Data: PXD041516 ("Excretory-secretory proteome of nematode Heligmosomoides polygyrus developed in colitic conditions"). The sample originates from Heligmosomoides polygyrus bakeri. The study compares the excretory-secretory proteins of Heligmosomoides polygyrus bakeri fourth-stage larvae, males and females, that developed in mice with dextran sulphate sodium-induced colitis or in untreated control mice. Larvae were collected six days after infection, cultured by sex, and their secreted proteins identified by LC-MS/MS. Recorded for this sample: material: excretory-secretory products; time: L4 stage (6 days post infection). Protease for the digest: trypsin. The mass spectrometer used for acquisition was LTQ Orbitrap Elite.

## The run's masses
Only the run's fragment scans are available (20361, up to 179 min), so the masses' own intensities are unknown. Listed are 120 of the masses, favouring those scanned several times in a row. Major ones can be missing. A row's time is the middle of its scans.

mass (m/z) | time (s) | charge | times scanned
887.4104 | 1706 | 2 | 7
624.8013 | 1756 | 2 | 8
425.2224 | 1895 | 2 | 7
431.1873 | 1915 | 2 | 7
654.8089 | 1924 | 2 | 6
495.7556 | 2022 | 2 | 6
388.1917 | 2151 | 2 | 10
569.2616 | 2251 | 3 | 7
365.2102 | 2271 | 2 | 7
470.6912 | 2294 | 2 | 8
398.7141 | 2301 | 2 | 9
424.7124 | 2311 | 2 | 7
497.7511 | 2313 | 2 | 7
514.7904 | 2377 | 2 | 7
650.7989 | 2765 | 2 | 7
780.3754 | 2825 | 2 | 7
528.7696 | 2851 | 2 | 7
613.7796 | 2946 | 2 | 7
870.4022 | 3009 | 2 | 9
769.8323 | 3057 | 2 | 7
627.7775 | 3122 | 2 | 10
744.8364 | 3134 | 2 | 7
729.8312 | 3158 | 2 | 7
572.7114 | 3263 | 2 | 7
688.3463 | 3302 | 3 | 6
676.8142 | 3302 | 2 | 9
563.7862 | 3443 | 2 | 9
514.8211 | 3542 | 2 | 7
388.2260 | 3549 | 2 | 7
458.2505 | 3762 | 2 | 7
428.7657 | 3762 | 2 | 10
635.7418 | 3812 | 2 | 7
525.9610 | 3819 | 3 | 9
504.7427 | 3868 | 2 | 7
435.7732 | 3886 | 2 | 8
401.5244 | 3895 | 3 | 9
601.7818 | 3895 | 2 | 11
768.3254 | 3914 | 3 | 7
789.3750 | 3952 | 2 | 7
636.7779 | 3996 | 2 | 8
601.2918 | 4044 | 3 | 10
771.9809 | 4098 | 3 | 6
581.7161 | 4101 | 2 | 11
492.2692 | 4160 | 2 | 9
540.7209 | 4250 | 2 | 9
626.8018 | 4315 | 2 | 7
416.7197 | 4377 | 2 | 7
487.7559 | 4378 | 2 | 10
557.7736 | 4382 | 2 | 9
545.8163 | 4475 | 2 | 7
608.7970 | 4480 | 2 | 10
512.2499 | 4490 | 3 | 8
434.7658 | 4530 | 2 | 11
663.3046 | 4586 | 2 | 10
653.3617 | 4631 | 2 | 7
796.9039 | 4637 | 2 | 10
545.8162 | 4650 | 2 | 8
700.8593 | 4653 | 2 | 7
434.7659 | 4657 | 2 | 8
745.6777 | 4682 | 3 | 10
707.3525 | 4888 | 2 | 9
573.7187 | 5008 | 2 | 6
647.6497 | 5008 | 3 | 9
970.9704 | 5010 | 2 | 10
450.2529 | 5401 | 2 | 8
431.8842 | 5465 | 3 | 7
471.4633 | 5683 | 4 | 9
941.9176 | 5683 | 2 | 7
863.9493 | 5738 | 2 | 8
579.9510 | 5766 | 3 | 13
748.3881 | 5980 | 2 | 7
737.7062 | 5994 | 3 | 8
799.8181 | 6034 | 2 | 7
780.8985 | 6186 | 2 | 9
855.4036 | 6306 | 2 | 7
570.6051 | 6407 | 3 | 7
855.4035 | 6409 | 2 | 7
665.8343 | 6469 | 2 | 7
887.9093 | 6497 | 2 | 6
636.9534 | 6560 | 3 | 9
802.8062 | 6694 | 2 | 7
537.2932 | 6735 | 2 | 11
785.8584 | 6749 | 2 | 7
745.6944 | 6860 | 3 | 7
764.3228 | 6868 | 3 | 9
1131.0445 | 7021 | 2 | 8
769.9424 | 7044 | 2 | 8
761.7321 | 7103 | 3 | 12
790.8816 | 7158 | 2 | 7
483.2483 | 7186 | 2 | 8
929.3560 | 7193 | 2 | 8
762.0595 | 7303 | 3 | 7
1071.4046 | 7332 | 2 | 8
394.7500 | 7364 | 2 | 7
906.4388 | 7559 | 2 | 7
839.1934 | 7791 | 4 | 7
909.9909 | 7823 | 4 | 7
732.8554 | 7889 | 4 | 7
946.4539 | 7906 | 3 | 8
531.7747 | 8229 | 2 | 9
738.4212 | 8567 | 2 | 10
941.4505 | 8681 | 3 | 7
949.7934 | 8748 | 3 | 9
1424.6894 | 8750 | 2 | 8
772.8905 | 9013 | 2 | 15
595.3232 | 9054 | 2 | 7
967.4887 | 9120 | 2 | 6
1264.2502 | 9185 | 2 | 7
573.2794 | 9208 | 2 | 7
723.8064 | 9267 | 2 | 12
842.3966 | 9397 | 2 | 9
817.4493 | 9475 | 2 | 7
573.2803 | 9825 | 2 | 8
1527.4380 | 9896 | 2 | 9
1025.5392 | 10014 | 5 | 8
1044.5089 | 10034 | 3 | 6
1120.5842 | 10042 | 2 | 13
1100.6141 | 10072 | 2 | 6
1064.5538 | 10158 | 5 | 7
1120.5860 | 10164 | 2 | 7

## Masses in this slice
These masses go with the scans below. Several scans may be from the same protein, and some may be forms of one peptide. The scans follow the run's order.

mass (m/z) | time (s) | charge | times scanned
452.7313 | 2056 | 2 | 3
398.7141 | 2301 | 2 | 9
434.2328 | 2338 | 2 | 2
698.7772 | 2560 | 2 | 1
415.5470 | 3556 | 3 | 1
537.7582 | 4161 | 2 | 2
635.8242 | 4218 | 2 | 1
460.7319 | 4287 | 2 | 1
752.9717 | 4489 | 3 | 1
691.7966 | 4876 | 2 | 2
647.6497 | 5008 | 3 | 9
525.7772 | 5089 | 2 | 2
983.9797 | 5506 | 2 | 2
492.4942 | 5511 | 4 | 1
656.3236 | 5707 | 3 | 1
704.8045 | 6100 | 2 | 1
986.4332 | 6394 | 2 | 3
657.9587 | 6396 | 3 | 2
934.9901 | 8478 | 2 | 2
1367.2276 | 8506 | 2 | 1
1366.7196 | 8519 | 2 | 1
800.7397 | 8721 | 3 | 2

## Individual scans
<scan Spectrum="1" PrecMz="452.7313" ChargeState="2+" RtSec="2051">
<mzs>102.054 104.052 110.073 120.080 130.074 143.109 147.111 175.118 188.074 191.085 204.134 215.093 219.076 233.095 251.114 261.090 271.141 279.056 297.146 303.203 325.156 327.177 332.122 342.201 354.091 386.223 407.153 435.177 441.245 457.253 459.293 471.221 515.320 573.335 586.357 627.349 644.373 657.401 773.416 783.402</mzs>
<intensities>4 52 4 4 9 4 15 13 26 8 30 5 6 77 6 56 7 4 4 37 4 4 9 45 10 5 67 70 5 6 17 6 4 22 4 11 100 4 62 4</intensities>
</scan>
Sequences that fit:
1) MEANGVVGK (prob. 0.99)
Protein: FABP domain-containing protein (HPBE_LOCUS19360, A0A183GBA0)
Peak labels:
| m/z | ion |
|---|---|
| 102.054 | imm. E |
| 104.052 | imm. M |
| 147.111 | y1+ |
| 204.134 | y2+ |
| 233.095 | a2+ |
| 261.090 | b2+ |
| 271.141 | internal-NGV |
| 303.203 | y3+ |
| 459.293 | y5+ |
| 573.335 | y6+ |
| 627.349 | y7-NH3+ |
| 644.373 | y7+ |
| 773.416 | y8+ |

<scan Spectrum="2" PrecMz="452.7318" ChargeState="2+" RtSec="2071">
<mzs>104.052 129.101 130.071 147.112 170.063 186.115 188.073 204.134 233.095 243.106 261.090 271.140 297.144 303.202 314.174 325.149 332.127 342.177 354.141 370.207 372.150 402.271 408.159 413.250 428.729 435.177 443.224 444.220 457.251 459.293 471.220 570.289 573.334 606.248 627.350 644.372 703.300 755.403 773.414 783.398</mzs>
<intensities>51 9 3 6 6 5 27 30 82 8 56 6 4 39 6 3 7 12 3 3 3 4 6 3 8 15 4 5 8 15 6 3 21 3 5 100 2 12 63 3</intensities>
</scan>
Same precursor as scan 1 and at about the same time. Recurring here: scan 1's b2+, y1+, y2+, y3+, y5+, y6+, y7+ and y8+.
Sequences that fit:
1) MEANGVVGK (prob. 0.99)
Protein: FABP domain-containing protein (HPBE_LOCUS19360, A0A183GBA0)
Peak labels:
| m/z | ion |
|---|---|
| 104.052 | imm. M |
| 129.101 | y1-H2O+ |
| 147.112 | y1+ |
| 204.134 | y2+ |
| 233.095 | a2+ |
| 261.090 | b2+ |
| 271.140 | internal-NGV |
| 303.202 | y3+ |
| 314.174 | y7-NH3++ |
| 332.127 | b3+ |
| 342.177 | internal-ANGV |
| 370.207 | internal-NGVV |
| 372.150 | internal-EANG |
| 402.271 | y4+ |
| 444.220 | precursor-NH3++ |
| 459.293 | y5+ |
| 573.334 | y6+ |
| 627.350 | y7-NH3+ |
| 644.372 | y7+ |
| 755.403 | y8-H2O+ |
| 773.414 | y8+ |

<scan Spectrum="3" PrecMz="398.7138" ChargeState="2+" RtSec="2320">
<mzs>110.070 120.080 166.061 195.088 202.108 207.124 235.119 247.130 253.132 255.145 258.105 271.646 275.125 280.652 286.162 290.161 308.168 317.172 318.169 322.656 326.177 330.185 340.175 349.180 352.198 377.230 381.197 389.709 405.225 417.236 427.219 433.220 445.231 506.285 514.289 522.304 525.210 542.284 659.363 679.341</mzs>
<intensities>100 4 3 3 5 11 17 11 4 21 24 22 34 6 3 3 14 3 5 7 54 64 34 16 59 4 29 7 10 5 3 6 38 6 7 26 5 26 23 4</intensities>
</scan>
Sequences that fit:
1) HHGLPHV (prob. 0.95)
Protein: GLOBIN domain-containing protein (HPBE_LOCUS8958, A0A183FNA3)
Peak labels:
| m/z | ion |
|---|---|
| 110.070 | imm. H |
| 195.088 | internal-HG |
| 207.124 | internal-PH-CO |
| 235.119 | internal-PH |
| 247.130 | a2+ |
| 255.145 | y2+ |
| 271.646 | b5++ |
| 275.125 | b2+ |
| 330.185 | y6++ |
| 340.175 | b6++ |
| 352.198 | y3+ |
| 389.709 | precursor-H2O++ |
| 405.225 | internal-HGLP |
| 417.236 | a4+ |
| 427.219 | b4-H2O+ |
| 445.231 | b4+ |
| 514.289 | a5+ |
| 522.304 | y5+ |
| 542.284 | b5+ |
| 659.363 | y6+ |
| 679.341 | b6+ |

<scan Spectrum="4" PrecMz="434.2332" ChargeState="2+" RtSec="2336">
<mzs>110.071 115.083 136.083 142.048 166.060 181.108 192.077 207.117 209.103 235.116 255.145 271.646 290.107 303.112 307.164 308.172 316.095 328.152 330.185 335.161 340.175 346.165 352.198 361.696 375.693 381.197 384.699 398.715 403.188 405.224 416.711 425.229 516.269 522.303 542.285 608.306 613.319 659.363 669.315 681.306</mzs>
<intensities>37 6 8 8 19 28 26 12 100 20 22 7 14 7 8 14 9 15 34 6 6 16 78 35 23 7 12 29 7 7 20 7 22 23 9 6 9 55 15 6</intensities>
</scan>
Against scan 3, this peptide measures about 71.04 Da heavier. Shared peaks include that scan's y2+, y3+, y5+, y6+ and y6++. Moved by the same mass, divided by the ion's charge: scan 3's b2+ to 346.165 (b3+ here), b4+ to 516.269 (b5+ here), b5+ to 613.319 (b6+ here), b5++ to 307.164 (b6++ here), b6++ to 375.693 (b7++ here).
Sequences that fit:
1) AHHGLPHV (prob. 0.99)
Protein: GLOBIN domain-containing protein (HPBE_LOCUS8958, A0A183FNA3)
Peak labels:
| m/z | ion |
|---|---|
| 110.071 | imm. H |
| 181.108 | a2+ |
| 209.103 | b2+ |
| 255.145 | y2+ |
| 307.164 | b6++ |
| 308.172 | internal-HGL |
| 328.152 | b3-H2O+ |
| 330.185 | y6++ |
| 346.165 | b3+ |
| 352.198 | y3+ |
| 375.693 | b7++ |
| 398.715 | y7++ |
| 403.188 | b4+ |
| 405.224 | internal-HGLP |
| 425.229 | precursor-H2O++ |
| 516.269 | b5+ |
| 522.303 | y5+ |
| 613.319 | b6+ |
| 659.363 | y6+ |

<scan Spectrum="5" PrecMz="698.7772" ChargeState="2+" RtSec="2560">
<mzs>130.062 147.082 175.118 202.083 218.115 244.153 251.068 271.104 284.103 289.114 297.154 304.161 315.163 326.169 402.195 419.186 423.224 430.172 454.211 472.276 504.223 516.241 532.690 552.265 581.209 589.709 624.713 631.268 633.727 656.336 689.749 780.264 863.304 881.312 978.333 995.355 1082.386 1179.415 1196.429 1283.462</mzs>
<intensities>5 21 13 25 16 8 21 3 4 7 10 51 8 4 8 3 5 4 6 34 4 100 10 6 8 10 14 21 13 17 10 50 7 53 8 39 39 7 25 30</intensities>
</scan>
Sequences that fit:
1) ISNSNTC[Methylthio]DPDER (prob. 0.99)
Protein: SCP domain-containing protein (HPBE_LOCUS20700, A0A183GEE9)
Peak labels:
| m/z | ion |
|---|---|
| 175.118 | y1+ |
| 202.083 | internal-SN |
| 271.104 | internal-SNS-H2O |
| 289.114 | internal-SNS |
| 297.154 | b3-H2O+ |
| 304.161 | y2+ |
| 315.163 | b3+ |
| 402.195 | b4+ |
| 419.186 | y3+ |
| 516.241 | b5+ |
| 532.690 | y9-H2O++ |
| 589.709 | y10-H2O++ |
| 631.268 | y5+ |
| 633.727 | y11-NH3++ |
| 780.264 | y6+ |
| 863.304 | b8-H2O+ |
| 881.312 | b8+ |
| 978.333 | y8-NH3+ |
| 995.355 | y8+ |
| 1082.386 | y9+ |
| 1196.429 | y10+ |
| 1283.462 | y11+ |

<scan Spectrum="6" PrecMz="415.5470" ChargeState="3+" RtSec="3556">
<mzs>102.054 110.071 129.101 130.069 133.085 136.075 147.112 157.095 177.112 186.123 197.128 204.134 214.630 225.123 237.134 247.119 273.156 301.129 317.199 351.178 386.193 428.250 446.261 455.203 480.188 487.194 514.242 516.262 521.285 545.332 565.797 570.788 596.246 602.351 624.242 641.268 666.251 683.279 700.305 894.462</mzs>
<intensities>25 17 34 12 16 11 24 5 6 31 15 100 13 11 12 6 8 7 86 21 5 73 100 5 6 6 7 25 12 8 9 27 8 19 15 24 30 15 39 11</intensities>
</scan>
Sequences that fit:
1) NVHYEGVELGK (prob. 0.99)
Protein: FABP domain-containing protein (HPBE_LOCUS19360, A0A183GBA0)
Peak labels:
| m/z | ion |
|---|---|
| 102.054 | imm. E |
| 110.071 | imm. H |
| 136.075 | imm. Y |
| 147.112 | y1+ |
| 186.123 | a2+ |
| 204.134 | y2+ |
| 214.630 | y4-H2O++ |
| 237.134 | internal-VH |
| 301.129 | internal-HY |
| 351.178 | b3+ |
| 428.250 | y4-H2O+ |
| 446.261 | y4+ |
| 487.194 | internal-HYEG |
| 514.242 | b4+ |
| 516.262 | y9++ |
| 545.332 | y5+ |
| 565.797 | y10++ |
| 602.351 | y6+ |
| 683.279 | b6-NH3+ |
| 700.305 | b6+ |
| 894.462 | y8+ |

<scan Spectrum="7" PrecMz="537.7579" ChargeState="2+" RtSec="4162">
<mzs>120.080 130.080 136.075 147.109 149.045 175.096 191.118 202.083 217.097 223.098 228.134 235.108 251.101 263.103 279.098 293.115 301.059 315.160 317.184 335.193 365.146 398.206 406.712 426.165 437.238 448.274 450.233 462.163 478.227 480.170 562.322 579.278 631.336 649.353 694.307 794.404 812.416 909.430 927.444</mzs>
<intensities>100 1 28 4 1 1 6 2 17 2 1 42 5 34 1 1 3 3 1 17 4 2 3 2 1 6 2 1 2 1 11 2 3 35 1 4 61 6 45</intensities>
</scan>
Sequences that fit:
1) FDYSNLTSK (prob. 0.99)
Protein: FABP domain-containing protein (HPBE_LOCUS19360, A0A183GBA0)
Peak labels:
| m/z | ion |
|---|---|
| 120.080 | imm. F |
| 136.075 | imm. Y |
| 202.083 | internal-SN |
| 228.134 | internal-NL |
| 235.108 | a2+ |
| 251.101 | internal-YS |
| 263.103 | b2+ |
| 279.098 | internal-DY |
| 317.184 | y3-H2O+ |
| 335.193 | y3+ |
| 365.146 | internal-YSN |
| 406.712 | y7++ |
| 426.165 | b3+ |
| 448.274 | y4+ |
| 478.227 | internal-YSNL |
| 480.170 | internal-DYSN |
| 562.322 | y5+ |
| 631.336 | y6-H2O+ |
| 649.353 | y6+ |
| 794.404 | y7-H2O+ |
| 812.416 | y7+ |
| 909.430 | y8-H2O+ |
| 927.444 | y8+ |

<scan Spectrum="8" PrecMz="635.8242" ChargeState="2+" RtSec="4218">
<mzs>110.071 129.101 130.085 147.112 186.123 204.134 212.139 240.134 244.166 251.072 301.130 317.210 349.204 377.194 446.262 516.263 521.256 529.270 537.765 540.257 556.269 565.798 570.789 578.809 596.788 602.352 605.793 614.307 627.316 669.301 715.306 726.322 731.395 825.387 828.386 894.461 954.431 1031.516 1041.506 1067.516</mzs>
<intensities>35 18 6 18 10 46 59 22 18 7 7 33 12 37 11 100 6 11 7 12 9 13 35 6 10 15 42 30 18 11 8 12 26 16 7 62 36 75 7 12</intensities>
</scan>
Compared with scan 6, this peptide measures about 26.01 Da heavier. Recurring here: that scan's y1+, y2+, y4+, y6+, y8+, y9++ and y10++. Shifted by that mass: scan 6's b3+ to 377.194, b4+ to 540.257, b6+ to 726.322.
Sequences that fit:
1) [Delta:H(2)C(2)]-NVHYEGVELGK (prob. 0.85)
Protein: FABP domain-containing protein (HPBE_LOCUS19360, A0A183GBA0)
Peak labels:
| m/z | ion |
|---|---|
| 110.071 | imm. H |
| 129.101 | y1-H2O+ |
| 130.085 | y1-NH3+ |
| 147.112 | y1+ |
| 186.123 | y2-H2O+ |
| 204.134 | y2+ |
| 212.139 | a2+ |
| 240.134 | b2+ |
| 301.130 | internal-HY |
| 377.194 | b3+ |
| 446.262 | y4+ |
| 516.263 | y9++ |
| 540.257 | b4+ |
| 565.798 | y10++ |
| 602.352 | y6+ |
| 627.316 | precursor-NH3++ |
| 669.301 | b5+ |
| 726.322 | b6+ |
| 731.395 | y7+ |
| 825.387 | b7+ |
| 894.461 | y8+ |
| 954.431 | b8+ |
| 1031.516 | y9+ |
| 1067.516 | b9+ |

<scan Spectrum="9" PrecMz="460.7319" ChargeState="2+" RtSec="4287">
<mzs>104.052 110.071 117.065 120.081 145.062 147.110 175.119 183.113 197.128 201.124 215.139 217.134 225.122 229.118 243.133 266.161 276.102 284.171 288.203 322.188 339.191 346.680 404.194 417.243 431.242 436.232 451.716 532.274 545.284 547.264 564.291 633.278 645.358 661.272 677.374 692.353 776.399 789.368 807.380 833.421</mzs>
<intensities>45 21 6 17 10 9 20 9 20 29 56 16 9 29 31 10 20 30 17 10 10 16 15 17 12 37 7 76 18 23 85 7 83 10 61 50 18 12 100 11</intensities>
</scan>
Sequences that fit:
1) SGMIDELR (prob. 0.90)
Protein: SCP domain-containing protein (HPBE_LOCUS18984, A0A183GAE5)
Peak labels:
| m/z | ion |
|---|---|
| 104.052 | imm. M |
| 117.065 | a2+ |
| 145.062 | b2+ |
| 175.119 | y1+ |
| 276.102 | b3+ |
| 288.203 | y2+ |
| 417.243 | y3+ |
| 532.274 | y4+ |
| 645.358 | y5+ |
| 776.399 | y6+ |
| 833.421 | y7+ |
Probable second peptide in the scan: IDFNFHK, 2+, precursor 460.73. Ions: b2+ 229.118, y2+ 284.171, y3+ 431.242, y4+ 545.284, y5+ 692.353, y6+ 807.380

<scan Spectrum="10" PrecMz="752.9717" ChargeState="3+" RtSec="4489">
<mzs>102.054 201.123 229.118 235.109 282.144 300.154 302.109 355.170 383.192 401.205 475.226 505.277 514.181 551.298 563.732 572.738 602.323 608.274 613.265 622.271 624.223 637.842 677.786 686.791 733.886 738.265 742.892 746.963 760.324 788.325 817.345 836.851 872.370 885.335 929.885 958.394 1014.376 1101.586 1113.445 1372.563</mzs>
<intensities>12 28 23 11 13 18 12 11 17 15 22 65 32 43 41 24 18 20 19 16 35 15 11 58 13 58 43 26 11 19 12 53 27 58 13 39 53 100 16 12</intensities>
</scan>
Sequences that fit:
1) [Gln->pyro-Glu]-QTEGDAPHHSTVEFNC[Methylthio]GNER (prob. 0.99)
Protein: Sushi domain-containing protein (HPBE_LOCUS4422, A0A183FDR1)
Peak labels:
| m/z | ion |
|---|---|
| 102.054 | imm. E |
| 201.123 | internal-TV |
| 229.118 | internal-VE |
| 475.226 | y4+ |
| 514.181 | b5+ |
| 563.732 | b11-H2O++ |
| 572.738 | b11++ |
| 613.265 | b12-H2O++ |
| 622.271 | b12++ |
| 624.223 | y5+ |
| 677.786 | b13-H2O++ |
| 686.791 | b13++ |
| 738.265 | y6+ |
| 746.963 | precursor-H2O+++ |
| 760.324 | b14++ |
| 788.325 | y13++ |
| 817.345 | b15++ |
| 836.851 | y14++ |
| 872.370 | y15++ |
| 885.335 | y7+ |
| 929.885 | y16++ |
| 958.394 | y17++ |
| 1014.376 | y8+ |
| 1113.445 | y9+ |

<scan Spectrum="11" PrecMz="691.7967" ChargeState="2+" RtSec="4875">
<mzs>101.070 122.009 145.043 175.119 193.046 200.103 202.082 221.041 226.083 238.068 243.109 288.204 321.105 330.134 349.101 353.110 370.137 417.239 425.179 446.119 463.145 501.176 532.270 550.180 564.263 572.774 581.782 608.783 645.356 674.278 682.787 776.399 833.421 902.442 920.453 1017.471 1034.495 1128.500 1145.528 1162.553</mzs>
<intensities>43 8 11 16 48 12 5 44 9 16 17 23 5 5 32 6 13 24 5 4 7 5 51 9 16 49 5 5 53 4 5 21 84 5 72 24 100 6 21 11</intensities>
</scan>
Against scan 9, the neutral mass is about 462.13 Da heavier. Recurring here: that scan's y1+, y2+, y4+, y5+, y6+ and y7+.
Sequences that fit:
1) C[Methylthio]AQNSGMIDELR (prob. 0.99)
Protein: SCP domain-containing protein (HPBE_LOCUS18984, A0A183GAE5)
Peak labels:
| m/z | ion |
|---|---|
| 101.070 | imm. Q |
| 122.009 | a1+ |
| 175.119 | y1+ |
| 193.046 | a2+ |
| 200.103 | internal-AQ |
| 202.082 | internal-NS |
| 221.041 | b2+ |
| 243.109 | internal-QN |
| 288.204 | y2+ |
| 321.105 | a3+ |
| 349.101 | b3+ |
| 446.119 | b4-NH3+ |
| 463.145 | b4+ |
| 532.270 | y4+ |
| 550.180 | b5+ |
| 572.774 | y10-H2O++ |
| 581.782 | y10++ |
| 608.783 | y11-NH3++ |
| 645.356 | y5+ |
| 682.787 | precursor-H2O++ |
| 776.399 | y6+ |
| 833.421 | y7+ |
| 902.442 | y8-H2O+ |
| 920.453 | y8+ |
| 1017.471 | y9-NH3+ |
| 1034.495 | y9+ |
| 1145.528 | y10-NH3+ |
| 1162.553 | y10+ |

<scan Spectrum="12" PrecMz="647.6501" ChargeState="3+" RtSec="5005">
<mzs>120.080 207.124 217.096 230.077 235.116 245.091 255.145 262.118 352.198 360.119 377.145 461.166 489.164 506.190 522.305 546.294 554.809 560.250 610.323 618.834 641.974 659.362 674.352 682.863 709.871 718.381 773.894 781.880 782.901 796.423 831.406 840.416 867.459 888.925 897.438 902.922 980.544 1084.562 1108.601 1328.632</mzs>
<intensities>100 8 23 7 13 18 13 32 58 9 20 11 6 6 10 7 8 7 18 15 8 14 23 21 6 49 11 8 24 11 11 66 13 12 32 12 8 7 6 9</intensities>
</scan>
Compared with scan 4, this peptide measures about 1073.48 Da heavier. The peaks in common include that scan's y2+, y3+, y5+ and y6+.
Sequences that fit:
1) FNDEAQQQLAHHGLPHV (prob. 0.99)
Protein: GLOBIN domain-containing protein (HPBE_LOCUS8958, A0A183FNA3)
Peak labels:
| m/z | ion |
|---|---|
| 120.080 | imm. F |
| 230.077 | internal-ND |
| 245.091 | b2-NH3+ |
| 255.145 | y2+ |
| 262.118 | b2+ |
| 352.198 | y3+ |
| 360.119 | b3-NH3+ |
| 377.145 | b3+ |
| 489.164 | b4-NH3+ |
| 506.190 | b4+ |
| 522.305 | y5+ |
| 546.294 | y10-NH3++ |
| 554.809 | y10++ |
| 610.323 | y11-NH3++ |
| 618.834 | y11++ |
| 641.974 | precursor-NH3+++ |
| 659.362 | y6+ |
| 674.352 | y12-NH3++ |
| 682.863 | y12++ |
| 709.871 | y13-NH3++ |
| 718.381 | y13++ |
| 773.894 | y14-H2O++ |
| 782.901 | y14++ |
| 796.423 | y7+ |
| 831.406 | y15-H2O++ |
| 840.416 | y15++ |
| 867.459 | y8+ |
| 888.925 | y16-NH3++ |
| 897.438 | y16++ |
| 980.544 | y9+ |
| 1108.601 | y10+ |

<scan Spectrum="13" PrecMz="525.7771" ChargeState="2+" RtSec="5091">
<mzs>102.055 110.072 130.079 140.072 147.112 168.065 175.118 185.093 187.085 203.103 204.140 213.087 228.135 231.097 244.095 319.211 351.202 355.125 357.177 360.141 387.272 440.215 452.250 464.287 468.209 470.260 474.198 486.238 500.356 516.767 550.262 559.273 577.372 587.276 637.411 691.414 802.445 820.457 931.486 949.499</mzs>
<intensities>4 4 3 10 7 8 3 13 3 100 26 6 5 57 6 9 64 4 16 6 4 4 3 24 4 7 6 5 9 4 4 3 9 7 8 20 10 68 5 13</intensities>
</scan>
Sequences that fit:
1) TEENLIFGK (prob. 0.99)
Protein: Profilin (HPBE_LOCUS5595, A0A183FG55)
Peak labels:
| m/z | ion |
|---|---|
| 102.055 | imm. E |
| 147.112 | y1+ |
| 203.103 | a2+ |
| 213.087 | b2-H2O+ |
| 228.135 | internal-NL |
| 231.097 | b2+ |
| 244.095 | internal-EN |
| 351.202 | y3+ |
| 357.177 | internal-ENL |
| 360.141 | b3+ |
| 464.287 | y4+ |
| 470.260 | internal-ENLI |
| 516.767 | precursor-H2O++ |
| 577.372 | y5+ |
| 691.414 | y6+ |
| 802.445 | y7-H2O+ |
| 820.457 | y7+ |
| 931.486 | y8-H2O+ |
| 949.499 | y8+ |

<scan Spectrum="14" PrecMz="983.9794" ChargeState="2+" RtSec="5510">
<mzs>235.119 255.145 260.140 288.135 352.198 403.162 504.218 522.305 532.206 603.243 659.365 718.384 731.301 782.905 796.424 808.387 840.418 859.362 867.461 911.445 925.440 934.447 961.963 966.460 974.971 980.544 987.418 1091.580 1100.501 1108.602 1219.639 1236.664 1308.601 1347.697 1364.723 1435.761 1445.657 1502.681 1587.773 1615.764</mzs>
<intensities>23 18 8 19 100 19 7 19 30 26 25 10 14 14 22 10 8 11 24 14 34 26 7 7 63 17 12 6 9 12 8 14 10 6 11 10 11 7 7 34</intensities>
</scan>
Against scan 12, the neutral mass is about 26.02 Da heavier. The peaks in common include that scan's y6+, y7+, y8+, y9+, y10+, y13++, y14++ and y15++. Moved by the same mass: that scan's b2+ to 288.135, b3+ to 403.162, b4+ to 532.206.
Sequences that fit:
1) [Delta:H(2)C(2)]-FNDEAQQQLAHHGLPHV (prob. 0.80)
Protein: GLOBIN domain-containing protein (HPBE_LOCUS8958, A0A183FNA3), if the peptide is right
Peak labels:
| m/z | ion |
|---|---|
| 235.119 | internal-PH |
| 255.145 | y2+ |
| 260.140 | a2+ |
| 288.135 | b2+ |
| 352.198 | y3+ |
| 403.162 | b3+ |
| 522.305 | y5+ |
| 532.206 | b4+ |
| 603.243 | b5+ |
| 659.365 | y6+ |
| 718.384 | y13++ |
| 731.301 | b6+ |
| 782.905 | y14++ |
| 796.424 | y7+ |
| 808.387 | b14++ |
| 840.418 | y15++ |
| 859.362 | b7+ |
| 867.461 | y8+ |
| 925.440 | b16++ |
| 974.971 | precursor-H2O++ |
| 980.544 | y9+ |
| 987.418 | b8+ |
| 1091.580 | y10-NH3+ |
| 1100.501 | b9+ |
| 1108.602 | y10+ |
| 1219.639 | y11-NH3+ |
| 1236.664 | y11+ |
| 1308.601 | b11+ |
| 1347.697 | y12-NH3+ |
| 1364.723 | y12+ |
| 1435.761 | y13+ |
| 1445.657 | b12+ |
| 1502.681 | b13+ |
| 1587.773 | a14+ |
| 1615.764 | b14+ |

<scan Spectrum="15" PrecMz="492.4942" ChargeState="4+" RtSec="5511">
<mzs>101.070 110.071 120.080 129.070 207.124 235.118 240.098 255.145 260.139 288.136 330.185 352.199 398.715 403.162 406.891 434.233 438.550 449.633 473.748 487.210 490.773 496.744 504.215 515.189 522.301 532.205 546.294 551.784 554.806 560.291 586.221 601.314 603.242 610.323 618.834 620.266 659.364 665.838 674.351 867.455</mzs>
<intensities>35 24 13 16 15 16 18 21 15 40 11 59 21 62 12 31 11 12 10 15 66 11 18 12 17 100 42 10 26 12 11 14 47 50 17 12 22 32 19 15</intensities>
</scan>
Against scan 12, this peptide measures about 26.02 Da heavier. Shared peaks include that scan's y2+, y3+, y5+, y6+, y8+, y10++ and y11++. Shifted by that mass: that scan's b2+ to 288.136, b3+ to 403.162, b4+ to 532.205.
Sequences that fit:
1) [Delta:H(2)C(2)]-FNDEAQQQLAHHGLPHV (prob. 0.90)
Protein: GLOBIN domain-containing protein (HPBE_LOCUS8958, A0A183FNA3)
Peak labels:
| m/z | ion |
|---|---|
| 101.070 | imm. Q |
| 110.071 | imm. H |
| 120.080 | imm. F |
| 207.124 | internal-PH-CO |
| 235.118 | internal-PH |
| 255.145 | y2+ |
| 260.139 | a2+ |
| 288.136 | b2+ |
| 330.185 | y6++ |
| 352.199 | y3+ |
| 398.715 | y7++ |
| 403.162 | b3+ |
| 434.233 | y8++ |
| 490.773 | y9++ |
| 522.301 | y5+ |
| 532.205 | b4+ |
| 546.294 | y10-NH3++ |
| 554.806 | y10++ |
| 586.221 | b5-NH3+ |
| 603.242 | b5+ |
| 610.323 | y11-NH3++ |
| 618.834 | y11++ |
| 659.364 | y6+ |
| 674.351 | y12-NH3++ |
| 867.455 | y8+ |

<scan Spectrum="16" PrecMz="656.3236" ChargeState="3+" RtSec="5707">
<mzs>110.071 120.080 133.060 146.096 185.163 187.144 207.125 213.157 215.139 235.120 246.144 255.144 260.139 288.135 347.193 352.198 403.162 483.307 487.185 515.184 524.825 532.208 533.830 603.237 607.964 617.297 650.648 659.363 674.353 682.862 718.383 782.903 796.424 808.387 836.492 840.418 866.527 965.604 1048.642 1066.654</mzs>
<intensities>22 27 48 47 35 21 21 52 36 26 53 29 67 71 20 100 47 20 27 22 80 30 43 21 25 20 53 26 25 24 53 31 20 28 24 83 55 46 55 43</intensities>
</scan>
The same neutral mass as scan 15, in a different charge state, but 3 min later. Recurring here: scan 15's b2+, b3+, b4+, b5+, y2+, y3+ and y6+.
Sequences that fit:
1) [Delta:H(2)C(2)]-FNDEAQQQLAHHGLPHV (prob. 0.85)
Protein: GLOBIN domain-containing protein (HPBE_LOCUS8958, A0A183FNA3)
Peak labels:
| m/z | ion |
|---|---|
| 110.071 | imm. H |
| 120.080 | imm. F |
| 146.096 | a1+ |
| 207.125 | internal-PH-CO |
| 235.120 | internal-PH |
| 255.144 | y2+ |
| 260.139 | a2+ |
| 288.135 | b2+ |
| 352.198 | y3+ |
| 403.162 | b3+ |
| 532.208 | b4+ |
| 603.237 | b5+ |
| 650.648 | precursor-NH3+++ |
| 659.363 | y6+ |
| 674.353 | y12-NH3++ |
| 682.862 | y12++ |
| 718.383 | y13++ |
| 782.903 | y14++ |
| 796.424 | y7+ |
| 808.387 | b14++ |
| 840.418 | y15++ |

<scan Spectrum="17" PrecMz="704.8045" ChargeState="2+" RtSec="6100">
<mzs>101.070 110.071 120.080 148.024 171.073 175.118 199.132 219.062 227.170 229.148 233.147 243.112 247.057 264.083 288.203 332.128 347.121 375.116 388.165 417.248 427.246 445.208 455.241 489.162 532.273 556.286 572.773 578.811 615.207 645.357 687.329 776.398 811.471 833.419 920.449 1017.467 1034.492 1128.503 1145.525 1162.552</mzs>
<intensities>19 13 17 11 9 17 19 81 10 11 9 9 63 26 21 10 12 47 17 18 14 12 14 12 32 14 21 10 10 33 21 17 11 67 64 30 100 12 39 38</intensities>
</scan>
Compared with scan 11, this peptide measures about 26.02 Da heavier. Recurring here: that scan's y2+, y4+, y5+, y6+, y7+, y8+, y9+ and y10+. Shifted by that mass: scan 11's b2+ to 247.057, b3+ to 375.116, b4+ to 489.162.
Sequences that fit:
1) [Delta:H(2)C(2)]-C[Methylthio]AQNSGMIDELR (prob. 0.90)
Protein: SCP domain-containing protein (HPBE_LOCUS18984, A0A183GAE5)
Peak labels:
| m/z | ion |
|---|---|
| 101.070 | imm. Q |
| 148.024 | a1+ |
| 175.118 | y1+ |
| 219.062 | a2+ |
| 247.057 | b2+ |
| 288.203 | y2+ |
| 347.121 | a3+ |
| 375.116 | b3+ |
| 417.248 | y3+ |
| 489.162 | b4+ |
| 532.273 | y4+ |
| 572.773 | y10-H2O++ |
| 615.207 | b6-H2O+ |
| 645.357 | y5+ |
| 776.398 | y6+ |
| 833.419 | y7+ |
| 920.449 | y8+ |
| 1017.467 | y9-NH3+ |
| 1034.492 | y9+ |
| 1145.525 | y10-NH3+ |
| 1162.552 | y10+ |

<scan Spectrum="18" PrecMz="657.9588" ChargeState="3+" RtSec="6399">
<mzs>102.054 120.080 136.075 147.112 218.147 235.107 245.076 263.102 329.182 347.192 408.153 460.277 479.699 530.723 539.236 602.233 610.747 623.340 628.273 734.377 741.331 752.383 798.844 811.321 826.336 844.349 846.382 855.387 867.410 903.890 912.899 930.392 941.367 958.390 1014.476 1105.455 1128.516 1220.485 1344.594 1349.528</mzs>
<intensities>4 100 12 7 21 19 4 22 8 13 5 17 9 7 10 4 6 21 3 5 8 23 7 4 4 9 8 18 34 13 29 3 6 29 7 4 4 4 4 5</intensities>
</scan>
Sequences that fit:
1) FDLDHSENFDEYLEAK (prob. 0.99)
Protein: FABP domain-containing protein (HPBE_LOCUS19360, A0A183GBA0)
Peak labels:
| m/z | ion |
|---|---|
| 102.054 | imm. E |
| 120.080 | imm. F |
| 136.075 | imm. Y |
| 147.112 | y1+ |
| 218.147 | y2+ |
| 235.107 | a2+ |
| 245.076 | internal-DE |
| 263.102 | b2+ |
| 329.182 | y3-H2O+ |
| 347.192 | y3+ |
| 460.277 | y4+ |
| 479.699 | b8++ |
| 602.233 | b10-NH3++ |
| 610.747 | b10++ |
| 623.340 | y5+ |
| 628.273 | b5+ |
| 734.377 | y6-H2O+ |
| 741.331 | y12++ |
| 752.383 | y6+ |
| 798.844 | y13++ |
| 826.336 | b7-H2O+ |
| 844.349 | b7+ |
| 846.382 | y14-H2O++ |
| 855.387 | y14++ |
| 867.410 | y7+ |
| 903.890 | y15-H2O++ |
| 912.899 | y15++ |
| 930.392 | a8+ |
| 941.367 | b8-NH3+ |
| 958.390 | b8+ |
| 1014.476 | y8+ |
| 1105.455 | b9+ |
| 1128.516 | y9+ |
| 1220.485 | b10+ |
| 1344.594 | y11+ |
| 1349.528 | b11+ |

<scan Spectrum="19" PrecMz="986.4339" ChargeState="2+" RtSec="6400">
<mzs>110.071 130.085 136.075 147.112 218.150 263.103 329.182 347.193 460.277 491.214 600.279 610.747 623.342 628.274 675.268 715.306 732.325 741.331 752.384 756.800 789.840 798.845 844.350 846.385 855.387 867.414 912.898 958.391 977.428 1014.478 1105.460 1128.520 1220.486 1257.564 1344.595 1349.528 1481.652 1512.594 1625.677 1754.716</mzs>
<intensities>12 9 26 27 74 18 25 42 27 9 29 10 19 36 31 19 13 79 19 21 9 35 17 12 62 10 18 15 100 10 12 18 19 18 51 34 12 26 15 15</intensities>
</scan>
The same neutral mass as scan 18, in a different charge state and at about the same time. Shared peaks include scan 18's y7+, y8+, y9+, y11+, y12++, y13++, y14++ and y15++.
Sequences that fit:
1) FDLDHSENFDEYLEAK (prob. 0.99)
Protein: FABP domain-containing protein (HPBE_LOCUS19360, A0A183GBA0)
Peak labels:
| m/z | ion |
|---|---|
| 110.071 | imm. H |
| 130.085 | y1-NH3+ |
| 136.075 | imm. Y |
| 147.112 | y1+ |
| 218.150 | y2+ |
| 263.103 | b2+ |
| 329.182 | y3-H2O+ |
| 347.193 | y3+ |
| 460.277 | y4+ |
| 491.214 | b4+ |
| 600.279 | a5+ |
| 610.747 | b10++ |
| 623.342 | y5+ |
| 628.274 | b5+ |
| 675.268 | b11++ |
| 715.306 | b6+ |
| 732.325 | y12-H2O++ |
| 741.331 | y12++ |
| 752.384 | y6+ |
| 756.800 | b12++ |
| 789.840 | y13-H2O++ |
| 798.845 | y13++ |
| 844.350 | b7+ |
| 846.385 | y14-H2O++ |
| 855.387 | y14++ |
| 867.414 | y7+ |
| 912.898 | y15++ |
| 958.391 | b8+ |
| 977.428 | precursor-H2O++ |
| 1014.478 | y8+ |
| 1105.460 | b9+ |
| 1128.520 | y9+ |
| 1220.486 | b10+ |
| 1257.564 | y10+ |
| 1344.595 | y11+ |
| 1349.528 | b11+ |
| 1481.652 | y12+ |
| 1512.594 | b12+ |
| 1625.677 | b13+ |
| 1754.716 | b14+ |

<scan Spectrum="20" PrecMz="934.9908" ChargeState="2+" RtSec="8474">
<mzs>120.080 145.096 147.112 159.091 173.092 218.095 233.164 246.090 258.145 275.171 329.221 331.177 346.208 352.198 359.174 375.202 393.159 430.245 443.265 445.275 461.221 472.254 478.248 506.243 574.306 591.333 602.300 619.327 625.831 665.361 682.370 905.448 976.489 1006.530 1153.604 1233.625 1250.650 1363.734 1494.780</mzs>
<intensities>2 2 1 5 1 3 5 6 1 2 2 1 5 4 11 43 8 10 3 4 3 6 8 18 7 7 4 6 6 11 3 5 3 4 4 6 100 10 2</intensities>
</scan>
Sequences that fit:
1) LFNMLPFNNIGYVAQK (prob. 0.99)
Protein: SCP domain-containing protein (HPBE_LOCUS20700, A0A183GEE9)
Peak labels:
| m/z | ion |
|---|---|
| 120.080 | imm. F |
| 147.112 | y1+ |
| 218.095 | internal-NM-CO |
| 233.164 | a2+ |
| 246.090 | internal-NM |
| 258.145 | y2-NH3+ |
| 275.171 | y2+ |
| 346.208 | y3+ |
| 359.174 | internal-NML |
| 375.202 | b3+ |
| 393.159 | internal-FNM |
| 445.275 | y4+ |
| 472.254 | internal-LPFN |
| 478.248 | a4+ |
| 506.243 | b4+ |
| 591.333 | a5+ |
| 602.300 | b5-NH3+ |
| 619.327 | b5+ |
| 625.831 | y11++ |
| 665.361 | y6+ |
| 682.370 | y12++ |
| 1006.530 | y9+ |
| 1153.604 | y10+ |
| 1233.625 | y11-NH3+ |
| 1250.650 | y11+ |
| 1363.734 | y12+ |
| 1494.780 | y13+ |

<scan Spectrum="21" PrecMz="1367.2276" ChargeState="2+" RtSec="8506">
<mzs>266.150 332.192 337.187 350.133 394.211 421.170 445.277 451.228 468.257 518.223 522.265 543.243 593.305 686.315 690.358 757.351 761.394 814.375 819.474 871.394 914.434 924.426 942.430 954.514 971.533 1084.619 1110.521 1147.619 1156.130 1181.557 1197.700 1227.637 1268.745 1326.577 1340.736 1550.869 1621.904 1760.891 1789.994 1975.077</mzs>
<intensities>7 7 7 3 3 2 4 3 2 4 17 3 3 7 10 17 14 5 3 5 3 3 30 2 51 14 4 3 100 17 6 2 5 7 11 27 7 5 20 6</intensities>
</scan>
Sequences that fit:
1) YEGAPPAAGGAPAAPNAALLPLANMIQGK at M+2 (prob. 0.90)
Protein: Venom allergen/ancylostoma secreted protein-like 1 isoform 4 (G4XWW6)
Peak labels:
| m/z | ion |
|---|---|
| 266.150 | internal-APP |
| 332.192 | y3+ |
| 337.187 | internal-APPA |
| 350.133 | b3+ |
| 394.211 | internal-PPAAG |
| 421.170 | b4+ |
| 445.277 | y4+ |
| 451.228 | internal-PAAPN |
| 518.223 | b5+ |
| 522.265 | internal-PAAPNA |
| 686.315 | b7+ |
| 690.358 | y6+ |
| 757.351 | b8+ |
| 761.394 | y7+ |
| 814.375 | b9+ |
| 871.394 | b10+ |
| 914.434 | a11+ |
| 924.426 | b11-H2O+ |
| 942.430 | b11+ |
| 954.514 | y9-NH3+ |
| 971.533 | y9+ |
| 1084.619 | y10+ |
| 1110.521 | b13+ |
| 1147.619 | y25-NH3++ |
| 1156.130 | y25++ |
| 1181.557 | b14+ |
| 1197.700 | y11+ |
| 1268.745 | y12+ |
| 1550.869 | y15+ |
| 1621.904 | y16+ |
| 1760.891 | b20+ |
| 1789.994 | y18+ |
| 1975.077 | y21+ |

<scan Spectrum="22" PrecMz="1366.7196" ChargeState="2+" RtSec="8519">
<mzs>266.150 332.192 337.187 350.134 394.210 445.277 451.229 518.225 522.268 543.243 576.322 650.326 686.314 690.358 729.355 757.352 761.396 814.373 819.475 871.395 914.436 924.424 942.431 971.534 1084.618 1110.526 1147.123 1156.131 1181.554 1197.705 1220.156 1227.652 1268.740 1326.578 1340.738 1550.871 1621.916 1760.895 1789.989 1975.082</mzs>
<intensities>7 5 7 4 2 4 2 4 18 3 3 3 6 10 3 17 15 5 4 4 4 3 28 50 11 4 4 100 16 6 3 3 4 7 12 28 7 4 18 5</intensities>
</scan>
Sequences that fit:
1) YEGAPPAAGGAPAAPNAALLPLANMIQGK at M+1 (prob. 0.99)
Protein: Venom allergen/ancylostoma secreted protein-like 1 isoform 4 (G4XWW6)
Peak labels:
| m/z | ion |
|---|---|
| 266.150 | internal-APP |
| 332.192 | y3+ |
| 337.187 | internal-APPA |
| 350.134 | b3+ |
| 394.210 | internal-PPAAG |
| 445.277 | y4+ |
| 451.229 | internal-PAAPN |
| 518.225 | b5+ |
| 522.268 | internal-PAAPNA |
| 576.322 | y5+ |
| 686.314 | b7+ |
| 690.358 | y6+ |
| 729.355 | a8+ |
| 757.352 | b8+ |
| 761.396 | y7+ |
| 814.373 | b9+ |
| 871.395 | b10+ |
| 914.436 | a11+ |
| 924.424 | b11-H2O+ |
| 942.431 | b11+ |
| 971.534 | y9+ |
| 1084.618 | y10+ |
| 1110.526 | b13+ |
| 1156.131 | y25++ |
| 1181.554 | b14+ |
| 1197.705 | y11+ |
| 1220.156 | y27++ |
| 1268.740 | y12+ |
| 1550.871 | y15+ |
| 1621.916 | y16+ |
| 1760.895 | b20+ |
| 1789.989 | y18+ |
| 1975.082 | y21+ |

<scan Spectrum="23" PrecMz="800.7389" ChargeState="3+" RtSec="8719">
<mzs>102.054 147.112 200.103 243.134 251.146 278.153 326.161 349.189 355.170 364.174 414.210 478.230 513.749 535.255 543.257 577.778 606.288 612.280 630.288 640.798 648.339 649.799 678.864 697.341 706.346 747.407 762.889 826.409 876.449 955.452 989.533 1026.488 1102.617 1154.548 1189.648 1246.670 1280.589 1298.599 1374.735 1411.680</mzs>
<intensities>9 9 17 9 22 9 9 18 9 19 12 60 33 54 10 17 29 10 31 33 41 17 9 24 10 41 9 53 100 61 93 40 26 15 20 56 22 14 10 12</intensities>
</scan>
Sequences that fit:
1) LHYESPVEAQGSLIEVIGEAMK (prob. 0.99)
Protein: N-acetyltransferase domain-containing protein (HPBE_LOCUS10575, A0A183FRT4)
Peak labels:
| m/z | ion |
|---|---|
| 102.054 | imm. E |
| 147.112 | y1+ |
| 200.103 | internal-AQ |
| 243.134 | internal-IE |
| 278.153 | y2+ |
| 349.189 | y3+ |
| 355.170 | b6-H2O++ |
| 364.174 | b6++ |
| 414.210 | b3+ |
| 478.230 | y4+ |
| 513.749 | b9++ |
| 535.255 | y5+ |
| 543.257 | b4+ |
| 577.778 | b10++ |
| 606.288 | b11++ |
| 612.280 | b5-H2O+ |
| 630.288 | b5+ |
| 640.798 | b12-H2O++ |
| 648.339 | y6+ |
| 649.799 | b12++ |
| 678.864 | y13-H2O++ |
| 697.341 | b13-H2O++ |
| 706.346 | b13++ |
| 747.407 | y7+ |
| 762.889 | b14++ |
| 826.409 | b7+ |
| 876.449 | y8+ |
| 955.452 | b8+ |
| 989.533 | y9+ |
| 1026.488 | b9+ |
| 1102.617 | y10+ |
| 1154.548 | b10+ |
| 1189.648 | y11+ |
| 1246.670 | y12+ |
| 1280.589 | b12-H2O+ |
| 1298.599 | b12+ |
| 1374.735 | y13+ |
| 1411.680 | b13+ |

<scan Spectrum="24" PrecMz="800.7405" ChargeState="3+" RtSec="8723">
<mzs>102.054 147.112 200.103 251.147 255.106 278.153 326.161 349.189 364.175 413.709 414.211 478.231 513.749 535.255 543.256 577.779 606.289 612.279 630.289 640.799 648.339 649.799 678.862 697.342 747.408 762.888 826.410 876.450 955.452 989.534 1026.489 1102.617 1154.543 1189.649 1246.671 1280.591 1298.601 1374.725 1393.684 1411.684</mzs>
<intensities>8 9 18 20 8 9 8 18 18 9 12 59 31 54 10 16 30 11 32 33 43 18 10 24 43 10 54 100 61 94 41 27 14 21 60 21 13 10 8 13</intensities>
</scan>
Same precursor as scan 23 and at about the same time. Recurring here: scan 23's y6+, y7+, y8+, y9+, y10+, y11+, y12+ and y13+.
Sequences that fit:
1) LHYESPVEAQGSLIEVIGEAMK (prob. 0.99)
Protein: N-acetyltransferase domain-containing protein (HPBE_LOCUS10575, A0A183FRT4)
Peak labels:
| m/z | ion |
|---|---|
| 102.054 | imm. E |
| 147.112 | y1+ |
| 200.103 | internal-AQ |
| 278.153 | y2+ |
| 349.189 | y3+ |
| 364.175 | b6++ |
| 413.709 | b7++ |
| 414.211 | b3+ |
| 478.231 | y4+ |
| 513.749 | b9++ |
| 535.255 | y5+ |
| 543.256 | b4+ |
| 577.779 | b10++ |
| 606.289 | b11++ |
| 612.279 | b5-H2O+ |
| 630.289 | b5+ |
| 640.799 | b12-H2O++ |
| 648.339 | y6+ |
| 649.799 | b12++ |
| 678.862 | y13-H2O++ |
| 697.342 | b13-H2O++ |
| 747.408 | y7+ |
| 762.888 | b14++ |
| 826.410 | b7+ |
| 876.450 | y8+ |
| 955.452 | b8+ |
| 989.534 | y9+ |
| 1026.489 | b9+ |
| 1102.617 | y10+ |
| 1154.543 | b10+ |
| 1189.649 | y11+ |
| 1246.671 | y12+ |
| 1280.591 | b12-H2O+ |
| 1298.601 | b12+ |
| 1374.725 | y13+ |
| 1393.684 | b13-H2O+ |
| 1411.684 | b13+ |

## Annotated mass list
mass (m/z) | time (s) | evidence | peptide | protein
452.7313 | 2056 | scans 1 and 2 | MEANGVVGK | FABP domain-containing protein (A0A183GBA0)
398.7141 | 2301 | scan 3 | HHGLPHV | GLOBIN domain-containing protein (A0A183FNA3)
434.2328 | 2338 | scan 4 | AHHGLPHV | GLOBIN domain-containing protein (A0A183FNA3)
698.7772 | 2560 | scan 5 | ISNSNTC[Methylthio]DPDER | SCP domain-containing protein (A0A183GEE9)
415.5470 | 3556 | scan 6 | NVHYEGVELGK | FABP domain-containing protein (A0A183GBA0)
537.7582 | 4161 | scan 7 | FDYSNLTSK | FABP domain-containing protein (A0A183GBA0)
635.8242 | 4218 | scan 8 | [Delta:H(2)C(2)]-NVHYEGVELGK | FABP domain-containing protein (A0A183GBA0)
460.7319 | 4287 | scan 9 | SGMIDELR | SCP domain-containing protein (A0A183GAE5)
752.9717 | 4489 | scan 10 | [Gln->pyro-Glu]-QTEGDAPHHSTVEFNC[Methylthio]GNER | Sushi domain-containing protein (A0A183FDR1)
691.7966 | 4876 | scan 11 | C[Methylthio]AQNSGMIDELR | SCP domain-containing protein (A0A183GAE5)
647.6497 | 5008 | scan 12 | FNDEAQQQLAHHGLPHV | GLOBIN domain-containing protein (A0A183FNA3)
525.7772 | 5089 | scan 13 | TEENLIFGK | Profilin (A0A183FG55)
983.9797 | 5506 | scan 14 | [Delta:H(2)C(2)]-FNDEAQQQLAHHGLPHV (uncertain) | GLOBIN domain-containing protein (A0A183FNA3), if the peptide is right
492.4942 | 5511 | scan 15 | [Delta:H(2)C(2)]-FNDEAQQQLAHHGLPHV | GLOBIN domain-containing protein (A0A183FNA3)
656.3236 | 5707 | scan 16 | [Delta:H(2)C(2)]-FNDEAQQQLAHHGLPHV | GLOBIN domain-containing protein (A0A183FNA3)
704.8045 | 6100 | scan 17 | [Delta:H(2)C(2)]-C[Methylthio]AQNSGMIDELR | SCP domain-containing protein (A0A183GAE5)
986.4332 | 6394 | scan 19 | FDLDHSENFDEYLEAK | FABP domain-containing protein (A0A183GBA0)
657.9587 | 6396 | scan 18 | FDLDHSENFDEYLEAK | FABP domain-containing protein (A0A183GBA0)
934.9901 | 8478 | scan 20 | LFNMLPFNNIGYVAQK | SCP domain-containing protein (A0A183GEE9)
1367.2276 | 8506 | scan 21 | YEGAPPAAGGAPAAPNAALLPLANMIQGK at M+2 | Venom allergen/ancylostoma secreted protein-like 1 isoform 4 (G4XWW6)
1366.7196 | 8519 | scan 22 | YEGAPPAAGGAPAAPNAALLPLANMIQGK at M+1 | Venom allergen/ancylostoma secreted protein-like 1 isoform 4 (G4XWW6)
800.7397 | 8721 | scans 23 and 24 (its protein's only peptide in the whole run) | LHYESPVEAQGSLIEVIGEAMK | N-acetyltransferase domain-containing protein (A0A183FRT4) (rests on one peptide)

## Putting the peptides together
- Scans 1, 2, 6, 7, 8, 18 and 19: 4 peptides of FABP domain-containing protein (HPBE_LOCUS19360, A0A183GBA0). These scans cover residues 30-45, 73-81, 83-93 and 178-186 of its 192 residues.
- Scans 3, 4, 12, 15 and 16: 3 peptides of GLOBIN domain-containing protein (HPBE_LOCUS8958, A0A183FNA3). These scans cover residues 160-176 of its 176 residues. Scan 14 may belong here too.
- Scans 5 and 20: 2 peptides of SCP domain-containing protein (HPBE_LOCUS20700, A0A183GEE9). These scans cover residues 92-107 and 142-153 of its 171 residues.
- Scans 9, 11 and 17: 2 peptides of SCP domain-containing protein (HPBE_LOCUS18984, A0A183GAE5). These scans cover residues 126-137 of its 273 residues.